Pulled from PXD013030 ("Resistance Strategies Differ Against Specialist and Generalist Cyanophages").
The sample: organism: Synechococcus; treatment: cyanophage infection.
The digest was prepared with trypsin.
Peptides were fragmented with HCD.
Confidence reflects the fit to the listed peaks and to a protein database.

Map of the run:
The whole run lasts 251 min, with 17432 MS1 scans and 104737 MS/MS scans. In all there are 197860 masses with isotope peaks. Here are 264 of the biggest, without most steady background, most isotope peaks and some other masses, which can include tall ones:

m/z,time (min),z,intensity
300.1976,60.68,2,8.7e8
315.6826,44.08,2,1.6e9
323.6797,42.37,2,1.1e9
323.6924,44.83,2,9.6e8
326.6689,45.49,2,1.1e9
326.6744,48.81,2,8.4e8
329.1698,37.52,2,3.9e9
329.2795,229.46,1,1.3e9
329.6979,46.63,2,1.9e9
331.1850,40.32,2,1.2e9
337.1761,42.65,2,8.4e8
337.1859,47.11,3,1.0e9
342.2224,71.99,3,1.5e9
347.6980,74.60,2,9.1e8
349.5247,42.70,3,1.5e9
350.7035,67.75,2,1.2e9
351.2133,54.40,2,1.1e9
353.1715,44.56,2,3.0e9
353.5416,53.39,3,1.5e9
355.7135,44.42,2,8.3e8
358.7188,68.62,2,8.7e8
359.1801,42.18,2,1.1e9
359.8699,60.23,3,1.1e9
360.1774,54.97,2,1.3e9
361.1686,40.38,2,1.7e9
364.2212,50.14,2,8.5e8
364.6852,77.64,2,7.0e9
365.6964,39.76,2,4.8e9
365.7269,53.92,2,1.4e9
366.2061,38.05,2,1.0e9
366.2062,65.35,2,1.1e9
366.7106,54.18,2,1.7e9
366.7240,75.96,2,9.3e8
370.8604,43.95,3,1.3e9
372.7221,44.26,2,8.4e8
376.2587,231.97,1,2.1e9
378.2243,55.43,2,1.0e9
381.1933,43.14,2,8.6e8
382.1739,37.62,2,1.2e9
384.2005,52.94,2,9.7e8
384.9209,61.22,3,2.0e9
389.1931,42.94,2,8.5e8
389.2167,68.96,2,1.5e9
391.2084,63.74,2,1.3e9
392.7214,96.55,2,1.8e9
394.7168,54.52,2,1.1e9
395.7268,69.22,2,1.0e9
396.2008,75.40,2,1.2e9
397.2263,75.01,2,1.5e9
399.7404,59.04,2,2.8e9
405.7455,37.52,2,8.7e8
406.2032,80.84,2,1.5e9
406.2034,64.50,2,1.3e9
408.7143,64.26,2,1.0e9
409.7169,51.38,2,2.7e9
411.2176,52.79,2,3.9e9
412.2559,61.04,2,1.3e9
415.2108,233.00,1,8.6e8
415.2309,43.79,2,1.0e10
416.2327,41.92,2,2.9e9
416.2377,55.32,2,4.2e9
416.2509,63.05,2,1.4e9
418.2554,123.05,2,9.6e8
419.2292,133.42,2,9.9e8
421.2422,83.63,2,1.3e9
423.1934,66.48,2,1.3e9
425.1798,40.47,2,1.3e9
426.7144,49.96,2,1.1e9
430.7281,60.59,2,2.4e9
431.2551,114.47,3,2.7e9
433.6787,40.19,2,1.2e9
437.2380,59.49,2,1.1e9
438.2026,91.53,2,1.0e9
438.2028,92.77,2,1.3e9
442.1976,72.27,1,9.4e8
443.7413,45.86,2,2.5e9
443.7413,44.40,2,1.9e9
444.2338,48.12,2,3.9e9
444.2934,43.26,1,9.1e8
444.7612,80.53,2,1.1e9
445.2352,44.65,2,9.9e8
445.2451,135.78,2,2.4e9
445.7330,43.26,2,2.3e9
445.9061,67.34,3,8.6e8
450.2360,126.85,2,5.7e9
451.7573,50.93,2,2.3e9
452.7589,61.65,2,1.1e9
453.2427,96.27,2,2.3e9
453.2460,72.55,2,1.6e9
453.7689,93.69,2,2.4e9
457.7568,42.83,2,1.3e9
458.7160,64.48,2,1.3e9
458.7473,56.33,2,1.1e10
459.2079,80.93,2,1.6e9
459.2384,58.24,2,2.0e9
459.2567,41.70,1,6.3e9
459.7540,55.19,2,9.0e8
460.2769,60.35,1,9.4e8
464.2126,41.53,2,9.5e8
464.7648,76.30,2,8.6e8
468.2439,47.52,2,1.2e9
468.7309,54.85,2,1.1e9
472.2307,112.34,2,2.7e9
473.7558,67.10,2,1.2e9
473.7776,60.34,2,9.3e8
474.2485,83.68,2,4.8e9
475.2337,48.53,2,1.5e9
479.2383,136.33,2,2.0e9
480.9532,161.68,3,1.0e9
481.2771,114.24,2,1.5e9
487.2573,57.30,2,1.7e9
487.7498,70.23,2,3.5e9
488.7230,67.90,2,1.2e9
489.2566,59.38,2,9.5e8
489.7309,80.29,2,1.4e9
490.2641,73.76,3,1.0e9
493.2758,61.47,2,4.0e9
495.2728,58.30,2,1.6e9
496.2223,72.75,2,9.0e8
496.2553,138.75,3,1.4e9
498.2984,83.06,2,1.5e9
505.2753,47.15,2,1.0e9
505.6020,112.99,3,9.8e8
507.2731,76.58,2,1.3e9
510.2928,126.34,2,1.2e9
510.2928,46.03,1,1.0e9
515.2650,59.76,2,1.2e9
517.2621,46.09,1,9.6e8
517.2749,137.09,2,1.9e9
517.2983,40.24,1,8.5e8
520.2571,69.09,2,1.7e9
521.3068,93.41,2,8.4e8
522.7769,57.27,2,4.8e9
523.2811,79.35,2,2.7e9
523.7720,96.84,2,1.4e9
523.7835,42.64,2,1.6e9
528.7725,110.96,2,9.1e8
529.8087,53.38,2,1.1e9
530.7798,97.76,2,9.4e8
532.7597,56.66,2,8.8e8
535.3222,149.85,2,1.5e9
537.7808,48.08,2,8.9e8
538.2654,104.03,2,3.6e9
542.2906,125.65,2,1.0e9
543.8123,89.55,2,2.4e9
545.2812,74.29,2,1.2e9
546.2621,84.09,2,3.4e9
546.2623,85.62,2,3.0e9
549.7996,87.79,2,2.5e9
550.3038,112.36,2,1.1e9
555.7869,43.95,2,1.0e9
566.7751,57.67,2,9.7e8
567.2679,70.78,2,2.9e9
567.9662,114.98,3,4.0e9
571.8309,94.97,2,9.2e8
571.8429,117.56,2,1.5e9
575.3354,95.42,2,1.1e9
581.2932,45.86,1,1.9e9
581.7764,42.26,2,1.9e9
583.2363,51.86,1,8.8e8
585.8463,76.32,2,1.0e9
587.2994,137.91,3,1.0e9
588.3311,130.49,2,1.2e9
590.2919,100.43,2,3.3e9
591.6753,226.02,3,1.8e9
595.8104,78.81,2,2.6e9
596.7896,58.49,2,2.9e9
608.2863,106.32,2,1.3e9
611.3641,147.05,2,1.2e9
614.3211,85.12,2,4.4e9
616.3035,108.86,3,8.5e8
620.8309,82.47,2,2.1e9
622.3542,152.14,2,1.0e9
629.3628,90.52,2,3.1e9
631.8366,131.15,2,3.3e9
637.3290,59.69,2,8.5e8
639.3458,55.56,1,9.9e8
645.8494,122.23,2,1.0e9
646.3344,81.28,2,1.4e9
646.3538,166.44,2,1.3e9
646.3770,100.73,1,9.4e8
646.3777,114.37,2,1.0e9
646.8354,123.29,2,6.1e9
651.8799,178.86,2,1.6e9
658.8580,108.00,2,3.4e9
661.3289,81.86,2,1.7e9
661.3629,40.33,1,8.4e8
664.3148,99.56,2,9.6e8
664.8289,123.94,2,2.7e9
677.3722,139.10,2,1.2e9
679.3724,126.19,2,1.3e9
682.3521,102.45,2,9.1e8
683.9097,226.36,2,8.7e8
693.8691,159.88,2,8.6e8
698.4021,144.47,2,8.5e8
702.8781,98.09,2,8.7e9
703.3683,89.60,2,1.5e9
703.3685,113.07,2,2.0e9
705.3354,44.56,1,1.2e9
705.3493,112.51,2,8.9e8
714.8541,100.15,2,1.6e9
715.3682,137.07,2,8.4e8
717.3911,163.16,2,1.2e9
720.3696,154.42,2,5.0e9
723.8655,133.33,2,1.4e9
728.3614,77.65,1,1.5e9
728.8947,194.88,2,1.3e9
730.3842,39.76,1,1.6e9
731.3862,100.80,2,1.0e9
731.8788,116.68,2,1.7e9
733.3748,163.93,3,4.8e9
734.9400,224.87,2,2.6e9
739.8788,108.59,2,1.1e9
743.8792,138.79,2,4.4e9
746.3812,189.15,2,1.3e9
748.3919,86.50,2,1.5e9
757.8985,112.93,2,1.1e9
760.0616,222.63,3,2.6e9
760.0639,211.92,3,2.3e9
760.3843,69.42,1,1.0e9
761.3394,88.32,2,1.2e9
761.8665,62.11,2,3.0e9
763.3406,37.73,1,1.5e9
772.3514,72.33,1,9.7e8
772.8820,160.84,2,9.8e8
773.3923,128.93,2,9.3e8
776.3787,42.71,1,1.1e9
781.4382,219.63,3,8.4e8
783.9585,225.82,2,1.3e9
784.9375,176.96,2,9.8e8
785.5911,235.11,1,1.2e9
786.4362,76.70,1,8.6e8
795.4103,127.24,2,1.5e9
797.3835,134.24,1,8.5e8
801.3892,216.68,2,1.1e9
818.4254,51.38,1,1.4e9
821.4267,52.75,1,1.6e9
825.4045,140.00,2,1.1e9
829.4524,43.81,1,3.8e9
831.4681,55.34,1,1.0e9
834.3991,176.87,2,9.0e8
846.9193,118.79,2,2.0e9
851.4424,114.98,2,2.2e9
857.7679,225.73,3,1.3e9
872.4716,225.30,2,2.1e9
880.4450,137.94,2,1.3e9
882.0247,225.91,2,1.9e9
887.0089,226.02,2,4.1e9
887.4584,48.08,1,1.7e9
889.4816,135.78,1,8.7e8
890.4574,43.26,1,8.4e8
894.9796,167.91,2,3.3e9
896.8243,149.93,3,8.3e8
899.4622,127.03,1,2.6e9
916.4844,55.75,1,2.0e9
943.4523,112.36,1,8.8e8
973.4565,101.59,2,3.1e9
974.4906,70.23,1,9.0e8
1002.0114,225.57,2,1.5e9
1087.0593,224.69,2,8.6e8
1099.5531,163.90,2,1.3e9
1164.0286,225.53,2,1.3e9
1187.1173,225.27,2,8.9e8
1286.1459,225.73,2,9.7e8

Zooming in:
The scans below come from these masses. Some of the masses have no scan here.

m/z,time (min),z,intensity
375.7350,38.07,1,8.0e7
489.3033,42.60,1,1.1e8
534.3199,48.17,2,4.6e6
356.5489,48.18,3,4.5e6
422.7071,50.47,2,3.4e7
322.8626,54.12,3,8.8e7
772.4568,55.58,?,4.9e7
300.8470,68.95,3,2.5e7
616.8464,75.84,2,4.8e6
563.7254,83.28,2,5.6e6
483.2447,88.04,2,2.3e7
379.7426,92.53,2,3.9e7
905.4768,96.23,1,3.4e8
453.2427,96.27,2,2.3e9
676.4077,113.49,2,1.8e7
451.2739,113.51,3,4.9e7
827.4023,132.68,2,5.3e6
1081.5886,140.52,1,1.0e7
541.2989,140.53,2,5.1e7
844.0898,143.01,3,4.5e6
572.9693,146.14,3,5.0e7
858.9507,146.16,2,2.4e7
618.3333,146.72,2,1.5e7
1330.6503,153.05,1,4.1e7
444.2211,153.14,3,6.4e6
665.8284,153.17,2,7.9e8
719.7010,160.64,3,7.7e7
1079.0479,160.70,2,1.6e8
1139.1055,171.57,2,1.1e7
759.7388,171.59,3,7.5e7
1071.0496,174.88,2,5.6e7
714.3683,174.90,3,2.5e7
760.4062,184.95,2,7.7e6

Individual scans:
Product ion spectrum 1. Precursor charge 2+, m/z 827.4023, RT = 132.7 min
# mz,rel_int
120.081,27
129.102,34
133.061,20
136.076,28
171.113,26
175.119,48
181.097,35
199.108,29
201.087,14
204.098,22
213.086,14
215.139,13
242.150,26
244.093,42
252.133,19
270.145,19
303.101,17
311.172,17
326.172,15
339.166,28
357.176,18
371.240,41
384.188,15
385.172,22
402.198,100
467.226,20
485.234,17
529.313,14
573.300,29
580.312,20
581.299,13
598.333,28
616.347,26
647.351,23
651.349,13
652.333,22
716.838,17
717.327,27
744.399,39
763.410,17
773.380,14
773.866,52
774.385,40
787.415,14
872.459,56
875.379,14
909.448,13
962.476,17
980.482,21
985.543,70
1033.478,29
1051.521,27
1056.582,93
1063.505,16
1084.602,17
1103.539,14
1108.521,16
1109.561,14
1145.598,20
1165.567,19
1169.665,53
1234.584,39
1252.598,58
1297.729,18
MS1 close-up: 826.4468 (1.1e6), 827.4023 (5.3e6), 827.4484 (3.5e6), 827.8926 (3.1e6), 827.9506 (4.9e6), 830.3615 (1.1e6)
Fragment matches:
y1 133.061
y2 204.098
y4 402.198
b2 201.087
b6 647.351
b8 909.448
b9 980.482
b10 1051.521
b12 1165.567
b13 1252.598
y4-H2O 384.188
y4-NH3 385.172
b9-H2O 962.476
b13-H2O 1234.584
a3 270.145
internal-SPTA 357.176
immonium F 120.081
Assignment: EAPVHLFDAAGGSPTAN
Certainty: probable

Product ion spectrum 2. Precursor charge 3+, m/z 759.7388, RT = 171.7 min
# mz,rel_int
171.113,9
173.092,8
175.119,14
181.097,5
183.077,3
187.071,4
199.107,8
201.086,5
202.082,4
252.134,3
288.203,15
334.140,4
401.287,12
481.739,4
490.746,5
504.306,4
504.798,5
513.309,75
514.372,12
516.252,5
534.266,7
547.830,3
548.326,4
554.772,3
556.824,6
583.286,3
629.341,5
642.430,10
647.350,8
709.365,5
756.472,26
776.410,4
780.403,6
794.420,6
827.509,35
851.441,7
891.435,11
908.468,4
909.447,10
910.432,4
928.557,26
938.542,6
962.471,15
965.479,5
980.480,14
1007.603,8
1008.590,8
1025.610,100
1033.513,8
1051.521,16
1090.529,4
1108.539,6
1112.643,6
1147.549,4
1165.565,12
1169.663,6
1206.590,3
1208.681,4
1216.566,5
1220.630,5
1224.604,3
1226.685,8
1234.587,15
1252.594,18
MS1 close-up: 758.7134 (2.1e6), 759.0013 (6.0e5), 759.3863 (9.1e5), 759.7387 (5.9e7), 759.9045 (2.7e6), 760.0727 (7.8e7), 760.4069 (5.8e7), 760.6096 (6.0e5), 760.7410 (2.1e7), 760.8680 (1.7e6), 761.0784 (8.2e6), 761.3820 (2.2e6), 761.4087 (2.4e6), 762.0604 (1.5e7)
Against scan 1, the neutral mass is about 623.40 Da heavier. Recurring here: that scan's b2, b6, b8, b9, b10, b12 and b13. Moved by the same mass: that scan's y1 to 756.472 (y6 here), y2 to 827.509 (y7 here), y4 to 1025.610 (y9 here).
Fragment matches:
y1 175.119
y2 288.203
y3 401.287
y4 514.372
y5 642.430
y6 756.472
y7 827.509
y8 928.557
y9 1025.610
y9++ 513.309
y10 1112.643
y10++ 556.824
y11 1169.663
y12 1226.685
b2 201.086
b5 534.266
b6 647.350
b7 794.420
b8 909.447
b9 980.480
b9++ 490.746
b10 1051.521
b11 1108.539
b11++ 554.772
b12 1165.565
b12++ 583.286
b13 1252.594
y9-H2O 1007.603
y9-NH3 1008.590
y9-H2O++ 504.306
y9-NH3++ 504.798
y12-H2O 1208.681
b2-H2O 183.077
b5-H2O 516.252
b6-H2O 629.341
b7-H2O 776.410
b8-H2O 891.435
b9-H2O 962.471
b9-H2O++ 481.739
b10-H2O 1033.513
b11-H2O 1090.529
b12-H2O 1147.549
b13-H2O 1234.587
a2 173.092
a13 1224.604
internal-PT-CO 171.113
internal-PT-H2O 181.097
internal-DA 187.071
internal-PT 199.107
internal-GGS 202.082
internal-FDA 334.140
internal-PVHLFD 709.365
Assignment: EAPVHLFDAAGGSPTANQLILR
Certainty: confident

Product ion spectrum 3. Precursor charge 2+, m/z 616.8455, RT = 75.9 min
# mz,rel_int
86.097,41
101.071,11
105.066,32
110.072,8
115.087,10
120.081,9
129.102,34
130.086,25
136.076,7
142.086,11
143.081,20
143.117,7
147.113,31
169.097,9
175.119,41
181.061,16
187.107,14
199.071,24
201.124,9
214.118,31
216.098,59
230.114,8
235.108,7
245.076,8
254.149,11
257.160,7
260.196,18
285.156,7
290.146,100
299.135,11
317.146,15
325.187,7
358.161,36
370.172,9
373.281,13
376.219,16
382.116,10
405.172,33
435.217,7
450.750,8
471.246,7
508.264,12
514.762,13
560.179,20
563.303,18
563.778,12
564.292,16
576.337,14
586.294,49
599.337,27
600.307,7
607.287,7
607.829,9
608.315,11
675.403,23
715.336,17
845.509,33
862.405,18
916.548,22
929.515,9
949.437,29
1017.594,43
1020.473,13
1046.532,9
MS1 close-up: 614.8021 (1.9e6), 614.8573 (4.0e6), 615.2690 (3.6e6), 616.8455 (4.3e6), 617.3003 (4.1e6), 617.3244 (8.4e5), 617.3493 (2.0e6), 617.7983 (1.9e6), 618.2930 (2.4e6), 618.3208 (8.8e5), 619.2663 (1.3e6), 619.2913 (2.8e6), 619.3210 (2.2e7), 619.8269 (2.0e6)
Fragment matches:
y1 147.113
y3 376.219
y5 576.337
y6 675.403
y8 845.509
y9 916.548
y10 1017.594
b2 216.098
b3 317.146
y1-H2O 129.102
y1-NH3 130.086
y2-H2O 257.160
b2-NH3 199.071
b3-H2O 299.135
b4-H2O 370.172
internal-TAG 230.114
immonium L/I 86.097
immonium Q 101.071
Assignment: SQTAGIVTVTQK
Certainty: confident

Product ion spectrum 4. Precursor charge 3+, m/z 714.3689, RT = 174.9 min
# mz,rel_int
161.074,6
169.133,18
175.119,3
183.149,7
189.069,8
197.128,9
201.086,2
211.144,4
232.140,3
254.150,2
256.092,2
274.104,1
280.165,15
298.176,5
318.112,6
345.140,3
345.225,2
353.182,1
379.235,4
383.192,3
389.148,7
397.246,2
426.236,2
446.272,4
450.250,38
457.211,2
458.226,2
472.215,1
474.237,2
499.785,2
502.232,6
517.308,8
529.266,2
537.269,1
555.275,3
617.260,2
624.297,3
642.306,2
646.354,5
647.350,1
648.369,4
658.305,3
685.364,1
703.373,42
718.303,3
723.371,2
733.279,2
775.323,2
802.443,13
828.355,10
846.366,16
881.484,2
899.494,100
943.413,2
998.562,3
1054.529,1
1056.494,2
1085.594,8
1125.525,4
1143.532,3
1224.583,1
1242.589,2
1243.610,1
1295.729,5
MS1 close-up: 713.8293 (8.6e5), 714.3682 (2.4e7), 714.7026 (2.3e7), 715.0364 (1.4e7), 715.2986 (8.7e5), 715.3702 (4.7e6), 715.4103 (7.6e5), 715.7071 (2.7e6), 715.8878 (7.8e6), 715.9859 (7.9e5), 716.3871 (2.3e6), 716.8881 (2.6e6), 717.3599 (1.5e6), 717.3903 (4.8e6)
Fragment matches:
y1 175.119
y2 232.140
y3 345.225
y4 446.272
y5 517.308
y6 646.354
y7 703.373
y8 802.443
y9 899.494
y9++ 450.250
y10 998.562
y10++ 499.785
y11 1085.594
y13 1295.729
y13++ 648.369
b2 189.069
b3 318.112
b4 389.148
b5 502.232
b6 617.260
b7 718.303
b8 775.323
b9 846.366
b10 943.413
b11 1056.494
b12 1143.532
y7-H2O 685.364
y9-H2O 881.484
b9-H2O 828.355
b12-H2O 1125.525
b13-H2O 1224.583
a2 161.074
a5 474.237
internal-VP-CO 169.133
internal-PI-CO 183.149
internal-VP 197.128
internal-EA 201.086
internal-PI 211.144
internal-PVG 254.150
internal-DTG-H2O 256.092
internal-DTG 274.104
internal-PIS-H2O 280.165
internal-PIS 298.176
internal-DTGA 345.140
internal-PVGE 383.192
internal-PISV 397.246
internal-PVGEAT 555.275
y6 13C 647.350
Assignment: GMEALDTGAPISVPVGEATLGR
Certainty: confident

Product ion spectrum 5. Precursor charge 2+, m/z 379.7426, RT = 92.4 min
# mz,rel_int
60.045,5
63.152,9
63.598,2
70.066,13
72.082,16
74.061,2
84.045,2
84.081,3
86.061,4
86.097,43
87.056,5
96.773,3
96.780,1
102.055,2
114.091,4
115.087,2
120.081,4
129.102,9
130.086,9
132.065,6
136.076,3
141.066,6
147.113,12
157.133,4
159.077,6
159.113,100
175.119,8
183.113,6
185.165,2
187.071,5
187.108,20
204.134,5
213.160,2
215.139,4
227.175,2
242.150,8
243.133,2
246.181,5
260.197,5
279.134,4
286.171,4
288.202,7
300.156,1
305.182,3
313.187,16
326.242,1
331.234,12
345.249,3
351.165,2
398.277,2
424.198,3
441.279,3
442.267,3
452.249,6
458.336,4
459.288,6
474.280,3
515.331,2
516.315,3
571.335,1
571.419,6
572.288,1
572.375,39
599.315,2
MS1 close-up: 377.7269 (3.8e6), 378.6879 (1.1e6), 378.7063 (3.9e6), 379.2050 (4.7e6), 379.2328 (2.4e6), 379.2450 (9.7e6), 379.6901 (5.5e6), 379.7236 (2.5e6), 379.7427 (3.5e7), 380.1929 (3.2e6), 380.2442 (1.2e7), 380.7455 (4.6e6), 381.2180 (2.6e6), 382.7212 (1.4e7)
Fragment matches:
y1 147.113
y2 260.197
y3 331.234
y4 459.288
y5 572.375
b2 187.108
y1-H2O 129.102
y1-NH3 130.086
y4-H2O 441.279
y4-NH3 442.267
a1 60.045
a2 159.113
internal-VL-CO 185.165
internal-VL 213.160
internal-LQ 242.150
internal-LQA 313.187
immonium V 72.082
immonium Q-NH3 84.045
immonium K-NH3 84.081
immonium L/I 86.097
Assignment: SVLQAIK
Certainty: possible
Lower-ranked matches: SVLQALK, possible
The I/L forms fit the peaks equally well.

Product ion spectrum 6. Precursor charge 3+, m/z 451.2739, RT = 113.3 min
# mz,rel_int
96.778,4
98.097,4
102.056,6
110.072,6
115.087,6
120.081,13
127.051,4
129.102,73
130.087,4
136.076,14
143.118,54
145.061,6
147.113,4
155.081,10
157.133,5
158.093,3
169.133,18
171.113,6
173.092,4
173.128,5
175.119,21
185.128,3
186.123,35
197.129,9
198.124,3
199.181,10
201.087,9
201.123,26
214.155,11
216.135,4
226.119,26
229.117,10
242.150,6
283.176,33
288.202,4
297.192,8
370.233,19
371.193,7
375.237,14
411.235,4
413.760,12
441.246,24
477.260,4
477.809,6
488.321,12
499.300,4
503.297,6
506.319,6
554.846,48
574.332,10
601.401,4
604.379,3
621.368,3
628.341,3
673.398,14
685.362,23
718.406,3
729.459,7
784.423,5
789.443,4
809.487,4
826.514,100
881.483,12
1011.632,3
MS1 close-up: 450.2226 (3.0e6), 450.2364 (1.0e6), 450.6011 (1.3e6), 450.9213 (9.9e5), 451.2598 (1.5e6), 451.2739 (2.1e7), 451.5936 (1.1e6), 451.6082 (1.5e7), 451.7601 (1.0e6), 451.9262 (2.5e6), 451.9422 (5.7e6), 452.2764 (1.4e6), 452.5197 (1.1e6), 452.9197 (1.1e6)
Fragment matches:
y1 175.119
y2 288.202
y3 375.237
y4 488.321
y5 601.401
y7 729.459
y8 826.514
y8++ 413.760
y9++ 477.809
y10 1011.632
y10++ 506.319
y11++ 554.846
y11+++ 370.233
y12++ 604.379
b2 145.061
y1-NH3 158.093
y8-NH3 809.487
b2-H2O 127.051
b3-H2O 226.119
a3 216.135
internal-GAL 242.150
internal-PGK 283.176
Assignment: GSVPGKPGALLSIR
Certainty: confident

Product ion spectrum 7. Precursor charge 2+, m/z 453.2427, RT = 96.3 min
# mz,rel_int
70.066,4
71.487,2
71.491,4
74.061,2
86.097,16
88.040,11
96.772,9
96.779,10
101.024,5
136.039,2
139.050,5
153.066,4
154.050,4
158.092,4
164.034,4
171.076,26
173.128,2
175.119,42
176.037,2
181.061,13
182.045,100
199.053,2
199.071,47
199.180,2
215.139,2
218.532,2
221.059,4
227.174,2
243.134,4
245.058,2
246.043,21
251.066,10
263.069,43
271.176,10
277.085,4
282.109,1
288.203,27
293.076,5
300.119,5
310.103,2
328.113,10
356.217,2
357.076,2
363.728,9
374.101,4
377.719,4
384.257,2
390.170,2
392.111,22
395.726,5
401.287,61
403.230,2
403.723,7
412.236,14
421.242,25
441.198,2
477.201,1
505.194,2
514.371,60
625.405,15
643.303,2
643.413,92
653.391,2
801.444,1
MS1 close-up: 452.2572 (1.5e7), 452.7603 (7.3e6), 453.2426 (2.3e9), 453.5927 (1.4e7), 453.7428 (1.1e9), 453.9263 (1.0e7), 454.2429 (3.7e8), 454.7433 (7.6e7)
Fragment matches:
y1 175.119
y2 288.203
y3 401.287
y4 514.371
y5 643.413
y6++ 395.726
b2 263.069
b3 392.111
b4 505.194
y1-NH3 158.092
y2-NH3 271.176
y3-NH3 384.257
y5-H2O 625.405
y6-CH4SO++ 363.728
b2-CH4SO 199.071
b2-H2O 245.058
b3-CH4SO 328.113
b3-H2O 374.101
b4-CH4SO 441.198
a1 88.040
a4 477.201
precursor-CH4SO++ 421.242
internal-II-CO 199.180
internal-EI-CO 215.139
internal-II 227.174
internal-EI 243.134
internal-M(+15.99)E 277.085
internal-EII 356.217
internal-M(+15.99)EI 390.170
immonium L/I 86.097
Assignment: DM(+15.99)EIILR
Certainty: confident

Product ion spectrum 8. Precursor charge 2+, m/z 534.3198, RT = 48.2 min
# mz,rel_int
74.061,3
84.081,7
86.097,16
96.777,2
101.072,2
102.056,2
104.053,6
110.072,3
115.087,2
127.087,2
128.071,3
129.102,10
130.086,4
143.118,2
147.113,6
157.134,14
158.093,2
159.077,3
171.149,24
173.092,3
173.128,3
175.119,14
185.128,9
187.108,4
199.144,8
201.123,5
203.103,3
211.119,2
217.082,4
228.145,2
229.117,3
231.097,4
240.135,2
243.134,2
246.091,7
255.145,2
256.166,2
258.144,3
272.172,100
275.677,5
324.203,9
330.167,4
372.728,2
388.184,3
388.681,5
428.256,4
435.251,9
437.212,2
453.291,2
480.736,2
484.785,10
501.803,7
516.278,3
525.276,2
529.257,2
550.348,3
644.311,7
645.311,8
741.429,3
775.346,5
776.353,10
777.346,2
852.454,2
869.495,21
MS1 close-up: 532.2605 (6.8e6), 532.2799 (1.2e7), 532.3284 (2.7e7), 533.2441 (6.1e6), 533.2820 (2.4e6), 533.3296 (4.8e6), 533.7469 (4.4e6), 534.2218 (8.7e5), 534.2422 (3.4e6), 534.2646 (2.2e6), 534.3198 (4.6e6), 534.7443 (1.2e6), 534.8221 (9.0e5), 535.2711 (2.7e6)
Fragment matches:
y1 147.113
y6 741.429
y8 869.495
y8++ 435.251
y9++ 484.785
b2 199.144
b3 256.166
y1-H2O 129.102
y1-NH3 130.086
a2 171.149
immonium K-NH3 84.081
immonium L/I 86.097
Assignment: VVGANNRPLK
Certainty: confident

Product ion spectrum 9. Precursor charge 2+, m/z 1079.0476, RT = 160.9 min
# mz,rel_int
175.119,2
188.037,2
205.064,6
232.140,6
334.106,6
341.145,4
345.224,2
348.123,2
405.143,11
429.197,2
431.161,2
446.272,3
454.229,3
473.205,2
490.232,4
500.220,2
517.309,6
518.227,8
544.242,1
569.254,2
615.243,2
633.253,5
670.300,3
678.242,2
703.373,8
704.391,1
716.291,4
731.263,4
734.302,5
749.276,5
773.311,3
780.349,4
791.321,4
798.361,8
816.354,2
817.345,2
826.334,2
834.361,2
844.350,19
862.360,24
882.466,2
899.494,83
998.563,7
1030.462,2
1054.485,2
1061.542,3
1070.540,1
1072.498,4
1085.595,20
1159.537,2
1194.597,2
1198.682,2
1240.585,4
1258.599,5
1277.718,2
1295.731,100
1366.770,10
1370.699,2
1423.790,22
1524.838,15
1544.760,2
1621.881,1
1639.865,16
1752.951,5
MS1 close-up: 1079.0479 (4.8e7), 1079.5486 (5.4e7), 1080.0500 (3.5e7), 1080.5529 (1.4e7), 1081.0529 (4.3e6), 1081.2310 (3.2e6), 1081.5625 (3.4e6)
Against scan 4, this peptide measures about 16.00 Da heavier. Recurring here: that scan's y3, y4, y5, y7, y9, y10, y11 and y13. Shifted by that mass: that scan's b2 to 205.064, b3 to 334.106, b4 to 405.143, b5 to 518.227, b6 to 633.253.
Fragment matches:
y1 175.119
y2 232.140
y3 345.224
y4 446.272
y5 517.309
y7 703.373
y9 899.494
y10 998.563
y11 1085.595
y12 1198.682
y13 1295.731
y14 1366.770
y15 1423.790
y16 1524.838
y17 1639.865
y18 1752.951
b2 205.064
b3 334.106
b4 405.143
b5 518.227
b6 633.253
b7 734.302
b8 791.321
b9 862.360
b11 1072.498
b12 1159.537
b13 1258.599
y9-NH3 882.466
y13-H2O 1277.718
b4-CH4SO 341.145
b5-CH4SO 454.229
b5-H2O 500.220
b6-CH4SO 569.254
b6-H2O 615.243
b7-CH4SO 670.300
b7-H2O 716.291
b8-H2O 773.311
b9-CH4SO 798.361
b9-H2O 844.350
b11-H2O 1054.485
b13-CH4SO 1194.597
b13-H2O 1240.585
a5 490.232
a9 834.361
precursor-NH3++ 1070.540
internal-M(+15.99)EA 348.123
internal-EALD 429.197
Assignment: GM(+15.99)EALDTGAPISVPVGEATLGR
Certainty: confident

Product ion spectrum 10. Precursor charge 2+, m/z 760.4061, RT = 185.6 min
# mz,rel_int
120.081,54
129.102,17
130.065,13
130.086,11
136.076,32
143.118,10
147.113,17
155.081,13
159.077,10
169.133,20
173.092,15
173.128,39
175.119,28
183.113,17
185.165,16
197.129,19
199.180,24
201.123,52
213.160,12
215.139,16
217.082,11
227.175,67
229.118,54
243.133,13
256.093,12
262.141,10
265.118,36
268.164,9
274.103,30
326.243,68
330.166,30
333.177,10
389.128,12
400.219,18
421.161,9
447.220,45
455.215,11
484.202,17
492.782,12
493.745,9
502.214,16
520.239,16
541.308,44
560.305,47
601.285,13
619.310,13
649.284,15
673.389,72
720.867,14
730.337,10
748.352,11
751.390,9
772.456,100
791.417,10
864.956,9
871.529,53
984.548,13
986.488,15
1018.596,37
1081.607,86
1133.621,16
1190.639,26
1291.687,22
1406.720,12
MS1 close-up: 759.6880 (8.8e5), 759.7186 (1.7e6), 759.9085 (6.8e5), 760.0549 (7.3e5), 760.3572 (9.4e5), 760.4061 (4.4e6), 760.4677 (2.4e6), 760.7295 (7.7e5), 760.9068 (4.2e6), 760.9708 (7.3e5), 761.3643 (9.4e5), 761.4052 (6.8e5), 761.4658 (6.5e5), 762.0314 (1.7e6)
Fragment matches:
y1 147.113
y5 560.305
y7 772.456
y8 871.529
y9 1018.596
y10 1133.621
y11 1190.639
y12 1291.687
y13 1406.720
b2 229.118
b3 330.166
b5 502.214
b6 649.284
b7 748.352
y1-H2O 129.102
y1-NH3 130.086
b5-H2O 484.202
b7-H2O 730.337
a2 201.123
internal-DTG-H2O 256.093
internal-DTG 274.103
internal-DTGD 389.128
immonium F 120.081
Assignment: LDTGDFVIVVNAEK
Certainty: confident

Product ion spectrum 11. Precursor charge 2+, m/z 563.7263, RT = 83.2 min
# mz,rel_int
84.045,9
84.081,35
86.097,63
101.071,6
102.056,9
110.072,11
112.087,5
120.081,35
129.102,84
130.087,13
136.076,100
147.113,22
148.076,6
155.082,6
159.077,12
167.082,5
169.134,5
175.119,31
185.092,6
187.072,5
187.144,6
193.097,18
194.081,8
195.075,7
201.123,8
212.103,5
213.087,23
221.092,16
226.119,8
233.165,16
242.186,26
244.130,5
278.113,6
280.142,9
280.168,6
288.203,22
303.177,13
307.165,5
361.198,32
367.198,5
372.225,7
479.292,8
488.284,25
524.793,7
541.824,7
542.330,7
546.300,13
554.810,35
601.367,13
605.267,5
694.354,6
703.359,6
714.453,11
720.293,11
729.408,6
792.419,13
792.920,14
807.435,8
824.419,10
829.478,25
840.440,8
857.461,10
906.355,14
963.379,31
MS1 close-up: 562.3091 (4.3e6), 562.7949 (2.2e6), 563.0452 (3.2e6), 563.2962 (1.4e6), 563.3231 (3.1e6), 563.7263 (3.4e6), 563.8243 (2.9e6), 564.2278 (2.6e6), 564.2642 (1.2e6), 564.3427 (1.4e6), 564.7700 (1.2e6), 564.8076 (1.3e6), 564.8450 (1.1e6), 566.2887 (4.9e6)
Fragment matches:
y1 175.119
y2 361.198
y4 605.267
y5 720.293
y7 906.355
y8 963.379
b2 221.092
b3 278.113
a2 193.097
immonium E-H2O 84.045
immonium E 102.056
immonium R-NH3 112.087
immonium Y 136.076
Assignment: YGGEDEDWR
Certainty: confident

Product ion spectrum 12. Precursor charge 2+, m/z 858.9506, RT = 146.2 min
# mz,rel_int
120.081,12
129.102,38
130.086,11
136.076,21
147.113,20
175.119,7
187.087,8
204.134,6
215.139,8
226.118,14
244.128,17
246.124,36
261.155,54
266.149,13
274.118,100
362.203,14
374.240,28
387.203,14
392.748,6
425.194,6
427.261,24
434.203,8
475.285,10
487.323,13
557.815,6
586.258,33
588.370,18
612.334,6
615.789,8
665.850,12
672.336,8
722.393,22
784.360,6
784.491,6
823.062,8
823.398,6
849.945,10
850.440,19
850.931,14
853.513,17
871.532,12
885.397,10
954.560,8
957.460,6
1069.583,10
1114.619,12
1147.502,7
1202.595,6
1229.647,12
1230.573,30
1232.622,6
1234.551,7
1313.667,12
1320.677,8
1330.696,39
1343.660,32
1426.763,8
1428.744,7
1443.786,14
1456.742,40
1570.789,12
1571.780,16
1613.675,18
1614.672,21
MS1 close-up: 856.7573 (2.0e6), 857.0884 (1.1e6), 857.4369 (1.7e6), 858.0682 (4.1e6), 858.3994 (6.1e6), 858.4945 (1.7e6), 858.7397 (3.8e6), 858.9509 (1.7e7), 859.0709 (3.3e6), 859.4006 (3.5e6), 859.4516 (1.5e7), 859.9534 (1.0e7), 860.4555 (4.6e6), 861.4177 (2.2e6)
Fragment matches:
y1 147.113
y2 261.155
y3 374.240
y4 487.323
y7 871.532
y9 1114.619
y9++ 557.815
y10 1229.647
y11 1330.696
y11++ 665.850
y12 1443.786
y12++ 722.393
b2 274.118
b3 387.203
b10 1230.573
b10++ 615.789
b11 1343.660
b11++ 672.336
b12 1456.742
b13 1570.789
y1-H2O 129.102
y1-NH3 130.086
y2-NH3 244.128
y11-NH3 1313.667
y12-NH3 1426.763
a2 246.124
a12 1428.744
precursor-H2O++ 849.945
precursor-NH3++ 850.440
internal-IT 215.139
precursor-NH3++ 13C 850.931
b13 13C 1571.780
Assignment: SWITDNERVEILNK
Certainty: confident

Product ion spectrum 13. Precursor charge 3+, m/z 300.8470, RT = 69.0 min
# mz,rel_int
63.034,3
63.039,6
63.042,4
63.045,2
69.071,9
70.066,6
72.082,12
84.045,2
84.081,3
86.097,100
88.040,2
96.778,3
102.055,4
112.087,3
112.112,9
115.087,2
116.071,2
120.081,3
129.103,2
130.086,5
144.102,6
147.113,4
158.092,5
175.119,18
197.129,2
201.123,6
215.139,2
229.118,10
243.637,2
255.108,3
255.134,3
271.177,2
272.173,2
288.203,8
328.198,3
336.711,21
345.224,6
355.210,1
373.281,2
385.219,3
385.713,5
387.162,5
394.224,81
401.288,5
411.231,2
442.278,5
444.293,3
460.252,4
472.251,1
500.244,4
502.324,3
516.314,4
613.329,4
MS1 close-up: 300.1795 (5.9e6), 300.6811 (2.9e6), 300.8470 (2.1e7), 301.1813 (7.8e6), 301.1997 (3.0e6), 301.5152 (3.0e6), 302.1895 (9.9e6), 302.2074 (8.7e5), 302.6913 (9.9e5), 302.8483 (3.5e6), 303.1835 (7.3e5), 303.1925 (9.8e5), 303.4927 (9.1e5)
Fragment matches:
y1 175.119
y2 288.203
y3 401.288
y4 516.314
y5++ 336.711
y6++ 394.224
b2 229.118
b3 385.219
b4 500.244
b5 613.329
y1-NH3 158.092
y2-NH3 271.177
y5-NH3++ 328.198
y6-NH3++ 385.713
a2 201.123
a4 472.251
internal-DRD 387.162
immonium L/I 86.097
immonium D 88.040
immonium R-NH3 112.087
Assignment: IDRDILR
Certainty: confident

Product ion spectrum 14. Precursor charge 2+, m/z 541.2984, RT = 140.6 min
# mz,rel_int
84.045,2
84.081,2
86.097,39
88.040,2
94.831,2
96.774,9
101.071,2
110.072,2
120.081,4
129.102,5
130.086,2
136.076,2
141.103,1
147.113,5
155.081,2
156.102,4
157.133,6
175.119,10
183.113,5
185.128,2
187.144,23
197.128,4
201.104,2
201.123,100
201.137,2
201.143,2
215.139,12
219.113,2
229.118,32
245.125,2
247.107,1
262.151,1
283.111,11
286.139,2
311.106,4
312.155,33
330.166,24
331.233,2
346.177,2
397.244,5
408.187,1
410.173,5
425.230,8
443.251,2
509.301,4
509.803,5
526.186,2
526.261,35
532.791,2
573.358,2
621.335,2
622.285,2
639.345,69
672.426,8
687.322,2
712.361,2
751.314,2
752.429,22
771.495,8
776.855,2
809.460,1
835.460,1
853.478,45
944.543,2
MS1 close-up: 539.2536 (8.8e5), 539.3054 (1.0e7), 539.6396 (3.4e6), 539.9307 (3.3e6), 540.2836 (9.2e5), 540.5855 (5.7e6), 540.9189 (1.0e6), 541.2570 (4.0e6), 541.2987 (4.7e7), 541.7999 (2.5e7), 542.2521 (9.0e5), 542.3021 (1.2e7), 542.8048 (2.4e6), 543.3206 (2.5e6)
Fragment matches:
y1 175.119
y2 262.151
y4 526.261
y5 639.345
y6 752.429
y7 853.478
b2 229.118
b3 330.166
b4 443.251
y2-NH3 245.125
y3-NH3 408.187
y5-H2O 621.335
y7-H2O 835.460
b3-H2O 312.155
a1 88.040
a2 201.123
internal-IT-CO 187.144
internal-IT-H2O 197.128
internal-IT 215.139
immonium L/I 86.097
immonium Y 136.076
Assignment: DITILTYSR
Certainty: confident

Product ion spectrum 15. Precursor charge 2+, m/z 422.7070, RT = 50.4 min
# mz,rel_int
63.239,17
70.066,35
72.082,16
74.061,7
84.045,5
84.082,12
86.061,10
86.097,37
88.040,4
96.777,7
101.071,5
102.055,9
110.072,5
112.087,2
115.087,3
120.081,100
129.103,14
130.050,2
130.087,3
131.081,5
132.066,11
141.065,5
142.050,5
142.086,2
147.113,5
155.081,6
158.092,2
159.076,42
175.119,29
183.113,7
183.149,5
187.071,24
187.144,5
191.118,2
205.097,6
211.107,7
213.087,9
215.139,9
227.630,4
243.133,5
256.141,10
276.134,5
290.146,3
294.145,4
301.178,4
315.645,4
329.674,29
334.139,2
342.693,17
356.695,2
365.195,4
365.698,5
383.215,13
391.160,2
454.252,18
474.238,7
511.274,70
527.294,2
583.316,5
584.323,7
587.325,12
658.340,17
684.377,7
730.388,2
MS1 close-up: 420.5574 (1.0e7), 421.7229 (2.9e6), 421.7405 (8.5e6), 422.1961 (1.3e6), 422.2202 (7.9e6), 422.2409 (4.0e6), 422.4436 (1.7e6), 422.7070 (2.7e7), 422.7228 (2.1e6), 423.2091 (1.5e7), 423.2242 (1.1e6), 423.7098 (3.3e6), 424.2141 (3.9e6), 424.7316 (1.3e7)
Fragment matches:
y1 175.119
y3 383.215
y4 454.252
y4++ 227.630
y5 511.274
y5++ 256.141
y6 658.340
y6++ 329.674
y7++ 365.195
b2 187.071
b3 334.139
b4 391.160
y1-NH3 158.092
a1 88.040
a2 159.076
internal-FG 205.097
internal-AFG 276.134
immonium H 110.072
immonium R-NH3 112.087
immonium F 120.081
Assignment: DAFGAAHR
Certainty: confident

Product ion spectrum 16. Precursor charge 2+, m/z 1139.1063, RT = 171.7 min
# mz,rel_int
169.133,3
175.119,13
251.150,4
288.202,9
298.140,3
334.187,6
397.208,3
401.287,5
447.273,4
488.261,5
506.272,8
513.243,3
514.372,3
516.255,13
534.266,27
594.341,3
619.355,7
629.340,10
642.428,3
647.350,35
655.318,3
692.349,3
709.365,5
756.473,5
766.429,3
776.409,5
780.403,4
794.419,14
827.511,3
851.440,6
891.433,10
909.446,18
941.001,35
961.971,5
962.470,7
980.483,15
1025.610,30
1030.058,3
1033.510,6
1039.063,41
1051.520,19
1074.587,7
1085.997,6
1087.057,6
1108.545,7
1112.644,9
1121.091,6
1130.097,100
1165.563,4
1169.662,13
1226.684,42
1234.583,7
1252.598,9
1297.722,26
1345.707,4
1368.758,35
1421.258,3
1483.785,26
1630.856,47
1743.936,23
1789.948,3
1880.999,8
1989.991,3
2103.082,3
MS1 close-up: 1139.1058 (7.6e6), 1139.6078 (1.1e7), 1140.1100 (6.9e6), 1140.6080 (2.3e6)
Same neutral mass as scan 2, in a different charge state and at about the same time. The peaks in common include scan 2's y4, y5, y6, y7, y9, y10, y11 and y12.
Fragment matches:
y1 175.119
y2 288.202
y3 401.287
y4 514.372
y5 642.428
y6 756.473
y7 827.511
y9 1025.610
y10 1112.644
y11 1169.662
y12 1226.684
y13 1297.722
y14 1368.758
y15 1483.785
y16 1630.856
y17 1743.936
y18 1880.999
y18++ 941.001
y20++ 1039.063
y21++ 1074.587
b3 298.140
b4 397.208
b5 534.266
b6 647.350
b7 794.419
b8 909.446
b9 980.483
b10 1051.520
b11 1108.545
b12 1165.563
b13 1252.598
b20 1989.991
b21 2103.082
y20-H2O++ 1030.058
b5-H2O 516.255
b6-H2O 629.340
b7-H2O 776.409
b8-H2O 891.433
b9-H2O 962.470
b10-H2O 1033.510
b13-H2O 1234.583
a5 506.272
a6 619.355
a7 766.429
precursor-H2O++ 1130.097
internal-HL 251.150
internal-PVH 334.187
internal-PVHL 447.273
internal-HLFD 513.243
internal-PVHLF 594.341
internal-PVHLFD 709.365
Assignment: EAPVHLFDAAGGSPTANQLILR
Certainty: confident

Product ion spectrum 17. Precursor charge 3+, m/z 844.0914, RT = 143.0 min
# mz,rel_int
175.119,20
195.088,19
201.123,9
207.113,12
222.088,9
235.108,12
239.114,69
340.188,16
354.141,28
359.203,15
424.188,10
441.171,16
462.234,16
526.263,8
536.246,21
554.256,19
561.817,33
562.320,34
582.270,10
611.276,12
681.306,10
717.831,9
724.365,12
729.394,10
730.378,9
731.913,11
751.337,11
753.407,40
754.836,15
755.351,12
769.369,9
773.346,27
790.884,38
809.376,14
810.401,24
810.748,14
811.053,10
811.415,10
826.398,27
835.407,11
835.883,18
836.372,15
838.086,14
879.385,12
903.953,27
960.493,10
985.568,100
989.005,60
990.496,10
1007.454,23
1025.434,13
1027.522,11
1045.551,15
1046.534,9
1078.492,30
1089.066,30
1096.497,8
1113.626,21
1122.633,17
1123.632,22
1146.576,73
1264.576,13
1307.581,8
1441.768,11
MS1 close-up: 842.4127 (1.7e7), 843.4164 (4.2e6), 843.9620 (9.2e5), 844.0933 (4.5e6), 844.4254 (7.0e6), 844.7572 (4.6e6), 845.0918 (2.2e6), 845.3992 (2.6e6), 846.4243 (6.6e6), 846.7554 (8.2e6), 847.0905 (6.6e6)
Fragment matches:
y1 175.119
y9 985.568
y10 1113.626
y14++ 753.407
y17++ 903.953
y18++ 960.493
y19++ 989.005
y20++ 1045.551
y21++ 1089.066
y22++ 1146.576
y23+++ 810.401
b2 239.114
b3 354.141
b4 441.171
b5 554.256
b6 611.276
b7 724.365
b15++ 773.346
b5-H2O 536.246
a5 526.263
precursor-H2O+++ 838.086
internal-SI 201.123
y23+++ 13C 810.748
Assignment: THDSIGLGEDGPTHQPVETIASLR
Certainty: probable

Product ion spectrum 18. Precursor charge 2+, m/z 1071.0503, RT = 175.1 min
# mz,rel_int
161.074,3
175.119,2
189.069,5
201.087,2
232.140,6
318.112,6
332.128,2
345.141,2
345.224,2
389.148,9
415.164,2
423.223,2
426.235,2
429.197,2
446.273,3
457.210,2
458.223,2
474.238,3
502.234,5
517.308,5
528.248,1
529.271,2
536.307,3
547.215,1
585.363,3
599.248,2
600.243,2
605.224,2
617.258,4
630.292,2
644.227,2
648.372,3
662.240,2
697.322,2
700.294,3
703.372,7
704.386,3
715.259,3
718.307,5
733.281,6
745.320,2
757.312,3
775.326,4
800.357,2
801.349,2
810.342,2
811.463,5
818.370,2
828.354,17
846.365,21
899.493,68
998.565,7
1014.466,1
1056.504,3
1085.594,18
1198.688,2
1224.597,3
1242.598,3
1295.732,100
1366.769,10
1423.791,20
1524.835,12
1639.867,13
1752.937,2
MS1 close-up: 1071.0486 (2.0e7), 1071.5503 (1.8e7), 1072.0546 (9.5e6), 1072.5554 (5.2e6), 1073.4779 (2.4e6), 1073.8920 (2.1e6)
The same neutral mass as scan 4, in a different charge state and at about the same time. Shared peaks include that scan's y4, y5, y7, y9, y10, y11, y13 and y13++.
Fragment matches:
y1 175.119
y2 232.140
y3 345.224
y4 446.273
y5 517.308
y7 703.372
y9 899.493
y10 998.565
y11 1085.594
y12 1198.688
y13 1295.732
y13++ 648.372
y14 1366.769
y15 1423.791
y16 1524.835
y17 1639.867
y18 1752.937
b2 189.069
b3 318.112
b4 389.148
b5 502.234
b6 617.258
b7 718.307
b8 775.326
b9 846.365
b11 1056.504
b13 1242.598
b6-H2O 599.248
b7-H2O 700.294
b8-H2O 757.312
b9-H2O 828.354
b13-H2O 1224.597
a2 161.074
a5 474.238
a9 818.370
internal-EA 201.087
internal-MEA 332.128
internal-DTGA 345.141
internal-EALD 429.197
y7 13C 704.386
Assignment: GMEALDTGAPISVPVGEATLGR
Certainty: confident

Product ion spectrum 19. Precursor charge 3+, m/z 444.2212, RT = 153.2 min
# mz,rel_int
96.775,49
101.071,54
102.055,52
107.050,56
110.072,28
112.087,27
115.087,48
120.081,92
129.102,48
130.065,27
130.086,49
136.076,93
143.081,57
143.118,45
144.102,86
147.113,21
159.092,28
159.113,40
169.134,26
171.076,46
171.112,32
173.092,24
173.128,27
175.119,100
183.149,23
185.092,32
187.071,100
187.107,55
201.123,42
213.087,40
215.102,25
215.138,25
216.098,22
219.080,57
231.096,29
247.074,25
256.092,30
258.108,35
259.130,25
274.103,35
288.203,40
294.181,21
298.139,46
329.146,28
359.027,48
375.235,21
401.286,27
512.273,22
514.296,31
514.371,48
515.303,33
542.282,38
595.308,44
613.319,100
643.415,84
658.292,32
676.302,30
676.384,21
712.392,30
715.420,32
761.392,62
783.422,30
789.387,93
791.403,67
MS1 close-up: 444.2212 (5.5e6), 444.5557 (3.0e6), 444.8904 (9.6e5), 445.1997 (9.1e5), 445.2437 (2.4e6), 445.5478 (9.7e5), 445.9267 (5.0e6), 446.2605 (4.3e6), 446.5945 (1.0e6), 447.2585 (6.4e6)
Fragment matches:
y9 789.387
b5 542.282
b6 613.319
b7 712.392
b8 783.422
y2-NH3 187.071
y3-NH3 274.103
b3-H2O 294.181
b6-H2O 595.308
a2 171.112
immonium Q 101.071
immonium E 102.055
Assignment: TPLTEAVAAADSQG
Certainty: probable

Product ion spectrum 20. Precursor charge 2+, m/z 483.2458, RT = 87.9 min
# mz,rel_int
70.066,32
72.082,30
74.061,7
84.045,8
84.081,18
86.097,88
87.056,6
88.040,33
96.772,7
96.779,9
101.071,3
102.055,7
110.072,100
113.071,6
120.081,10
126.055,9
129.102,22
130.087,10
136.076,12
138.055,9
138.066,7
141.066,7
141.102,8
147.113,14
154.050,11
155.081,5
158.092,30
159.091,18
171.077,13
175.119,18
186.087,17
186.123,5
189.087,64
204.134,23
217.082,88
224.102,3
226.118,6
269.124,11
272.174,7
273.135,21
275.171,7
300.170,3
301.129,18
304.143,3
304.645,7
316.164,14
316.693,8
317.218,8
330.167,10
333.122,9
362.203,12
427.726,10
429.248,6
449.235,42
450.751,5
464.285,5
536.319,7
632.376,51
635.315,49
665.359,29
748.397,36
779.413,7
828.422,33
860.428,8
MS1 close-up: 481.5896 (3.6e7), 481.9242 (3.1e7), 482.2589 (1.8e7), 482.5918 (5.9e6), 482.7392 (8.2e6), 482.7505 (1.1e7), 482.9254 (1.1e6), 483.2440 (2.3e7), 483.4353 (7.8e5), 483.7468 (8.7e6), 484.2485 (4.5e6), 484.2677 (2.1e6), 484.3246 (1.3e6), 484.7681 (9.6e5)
Fragment matches:
y1 175.119
y4 536.319
y5 665.359
y6 828.422
b2 301.129
y1-NH3 158.092
a2 273.135
internal-LFT 362.203
immonium T 74.061
immonium E-H2O 84.045
immonium L/I 86.097
immonium E 102.055
immonium H 110.072
immonium F 120.081
immonium Y 136.076
Assignment: HYELFTR
Certainty: probable

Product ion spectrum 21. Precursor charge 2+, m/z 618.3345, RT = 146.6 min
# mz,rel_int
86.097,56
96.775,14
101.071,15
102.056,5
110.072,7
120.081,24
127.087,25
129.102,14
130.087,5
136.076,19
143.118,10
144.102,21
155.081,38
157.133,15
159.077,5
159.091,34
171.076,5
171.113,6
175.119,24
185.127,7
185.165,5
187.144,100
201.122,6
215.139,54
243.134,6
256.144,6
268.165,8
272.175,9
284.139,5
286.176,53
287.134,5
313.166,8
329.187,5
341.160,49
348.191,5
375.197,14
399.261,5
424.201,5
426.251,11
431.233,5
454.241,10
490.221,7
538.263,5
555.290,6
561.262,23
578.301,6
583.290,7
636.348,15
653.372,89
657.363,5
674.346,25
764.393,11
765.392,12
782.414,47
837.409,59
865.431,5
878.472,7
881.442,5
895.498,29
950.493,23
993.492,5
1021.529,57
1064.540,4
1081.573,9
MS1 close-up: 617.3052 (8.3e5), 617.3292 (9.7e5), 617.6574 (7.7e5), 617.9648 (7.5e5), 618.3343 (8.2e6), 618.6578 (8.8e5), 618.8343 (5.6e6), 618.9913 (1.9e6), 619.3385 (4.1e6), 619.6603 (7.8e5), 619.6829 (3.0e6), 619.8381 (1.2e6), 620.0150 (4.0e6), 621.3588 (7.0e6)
Fragment matches:
y3 287.134
y6 653.372
y7 782.414
y8 895.498
y9 1081.573
b2 155.081
b3 341.160
b4 454.241
b5 583.290
y6-NH3 636.348
y7-NH3 765.392
y8-NH3 878.472
a2 127.087
a3 313.166
a4 426.251
a5 555.290
immonium L/I 86.097
immonium E 102.056
immonium W 159.091
Assignment: GPWLEPLRGPN
Certainty: probable

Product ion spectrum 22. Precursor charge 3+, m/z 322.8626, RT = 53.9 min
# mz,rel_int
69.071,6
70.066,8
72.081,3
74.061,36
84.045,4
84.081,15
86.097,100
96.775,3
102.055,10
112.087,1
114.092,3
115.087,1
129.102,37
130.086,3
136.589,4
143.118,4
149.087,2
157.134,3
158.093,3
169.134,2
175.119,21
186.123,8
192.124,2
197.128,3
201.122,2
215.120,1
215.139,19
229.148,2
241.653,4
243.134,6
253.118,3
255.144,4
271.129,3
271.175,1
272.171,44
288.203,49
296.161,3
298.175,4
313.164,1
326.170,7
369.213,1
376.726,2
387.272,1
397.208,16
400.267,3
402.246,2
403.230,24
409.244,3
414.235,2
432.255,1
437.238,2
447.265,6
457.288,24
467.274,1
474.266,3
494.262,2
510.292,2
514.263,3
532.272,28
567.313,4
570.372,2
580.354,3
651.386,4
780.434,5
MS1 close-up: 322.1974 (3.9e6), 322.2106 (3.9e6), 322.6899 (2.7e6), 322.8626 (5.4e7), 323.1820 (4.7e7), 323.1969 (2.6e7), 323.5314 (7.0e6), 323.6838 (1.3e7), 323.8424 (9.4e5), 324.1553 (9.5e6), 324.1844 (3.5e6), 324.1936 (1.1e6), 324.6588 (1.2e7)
Fragment matches:
y1 175.119
y2 272.171
y2++ 136.589
y1-NH3 158.093
y2-NH3 255.144
immonium P 70.066
immonium V 72.081
immonium Q-NH3 84.045
immonium L/I 86.097
immonium R-NH3 112.087
Assignment: SQVGLLPPR
Certainty: likely

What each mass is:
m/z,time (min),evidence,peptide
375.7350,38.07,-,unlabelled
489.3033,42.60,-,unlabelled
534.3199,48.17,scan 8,VVGANNRPLK
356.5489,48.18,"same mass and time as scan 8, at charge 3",VVGANNRPLK
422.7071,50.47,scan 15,DAFGAAHR
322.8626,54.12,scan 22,SQVGLLPPR (uncertain)
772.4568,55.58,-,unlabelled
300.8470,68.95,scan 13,IDRDILR
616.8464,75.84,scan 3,SQTAGIVTVTQK
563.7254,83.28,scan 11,YGGEDEDWR
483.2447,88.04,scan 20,HYELFTR
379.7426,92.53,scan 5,SVLQAIK (I or L uncertain)
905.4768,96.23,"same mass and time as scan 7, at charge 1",DM(+15.99)EIILR
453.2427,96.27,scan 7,DM(+15.99)EIILR
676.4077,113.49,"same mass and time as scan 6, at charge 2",GSVPGKPGALLSIR
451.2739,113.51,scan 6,GSVPGKPGALLSIR
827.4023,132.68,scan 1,EAPVHLFDAAGGSPTAN
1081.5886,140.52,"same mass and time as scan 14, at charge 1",DITILTYSR
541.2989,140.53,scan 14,DITILTYSR
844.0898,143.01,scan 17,THDSIGLGEDGPTHQPVETIASLR
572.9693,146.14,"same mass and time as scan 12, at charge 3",SWITDNERVEILNK
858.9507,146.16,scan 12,SWITDNERVEILNK
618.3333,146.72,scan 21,GPWLEPLRGPN
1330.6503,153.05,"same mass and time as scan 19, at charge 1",TPLTEAVAAADSQG
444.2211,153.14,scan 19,TPLTEAVAAADSQG
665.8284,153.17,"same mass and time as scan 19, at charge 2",TPLTEAVAAADSQG
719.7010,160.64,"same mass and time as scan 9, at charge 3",GM(+15.99)EALDTGAPISVPVGEATLGR
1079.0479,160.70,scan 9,GM(+15.99)EALDTGAPISVPVGEATLGR
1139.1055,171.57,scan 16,EAPVHLFDAAGGSPTANQLILR
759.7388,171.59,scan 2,EAPVHLFDAAGGSPTANQLILR
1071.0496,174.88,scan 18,GMEALDTGAPISVPVGEATLGR
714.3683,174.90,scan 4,GMEALDTGAPISVPVGEATLGR
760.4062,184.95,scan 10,LDTGDFVIVVNAEK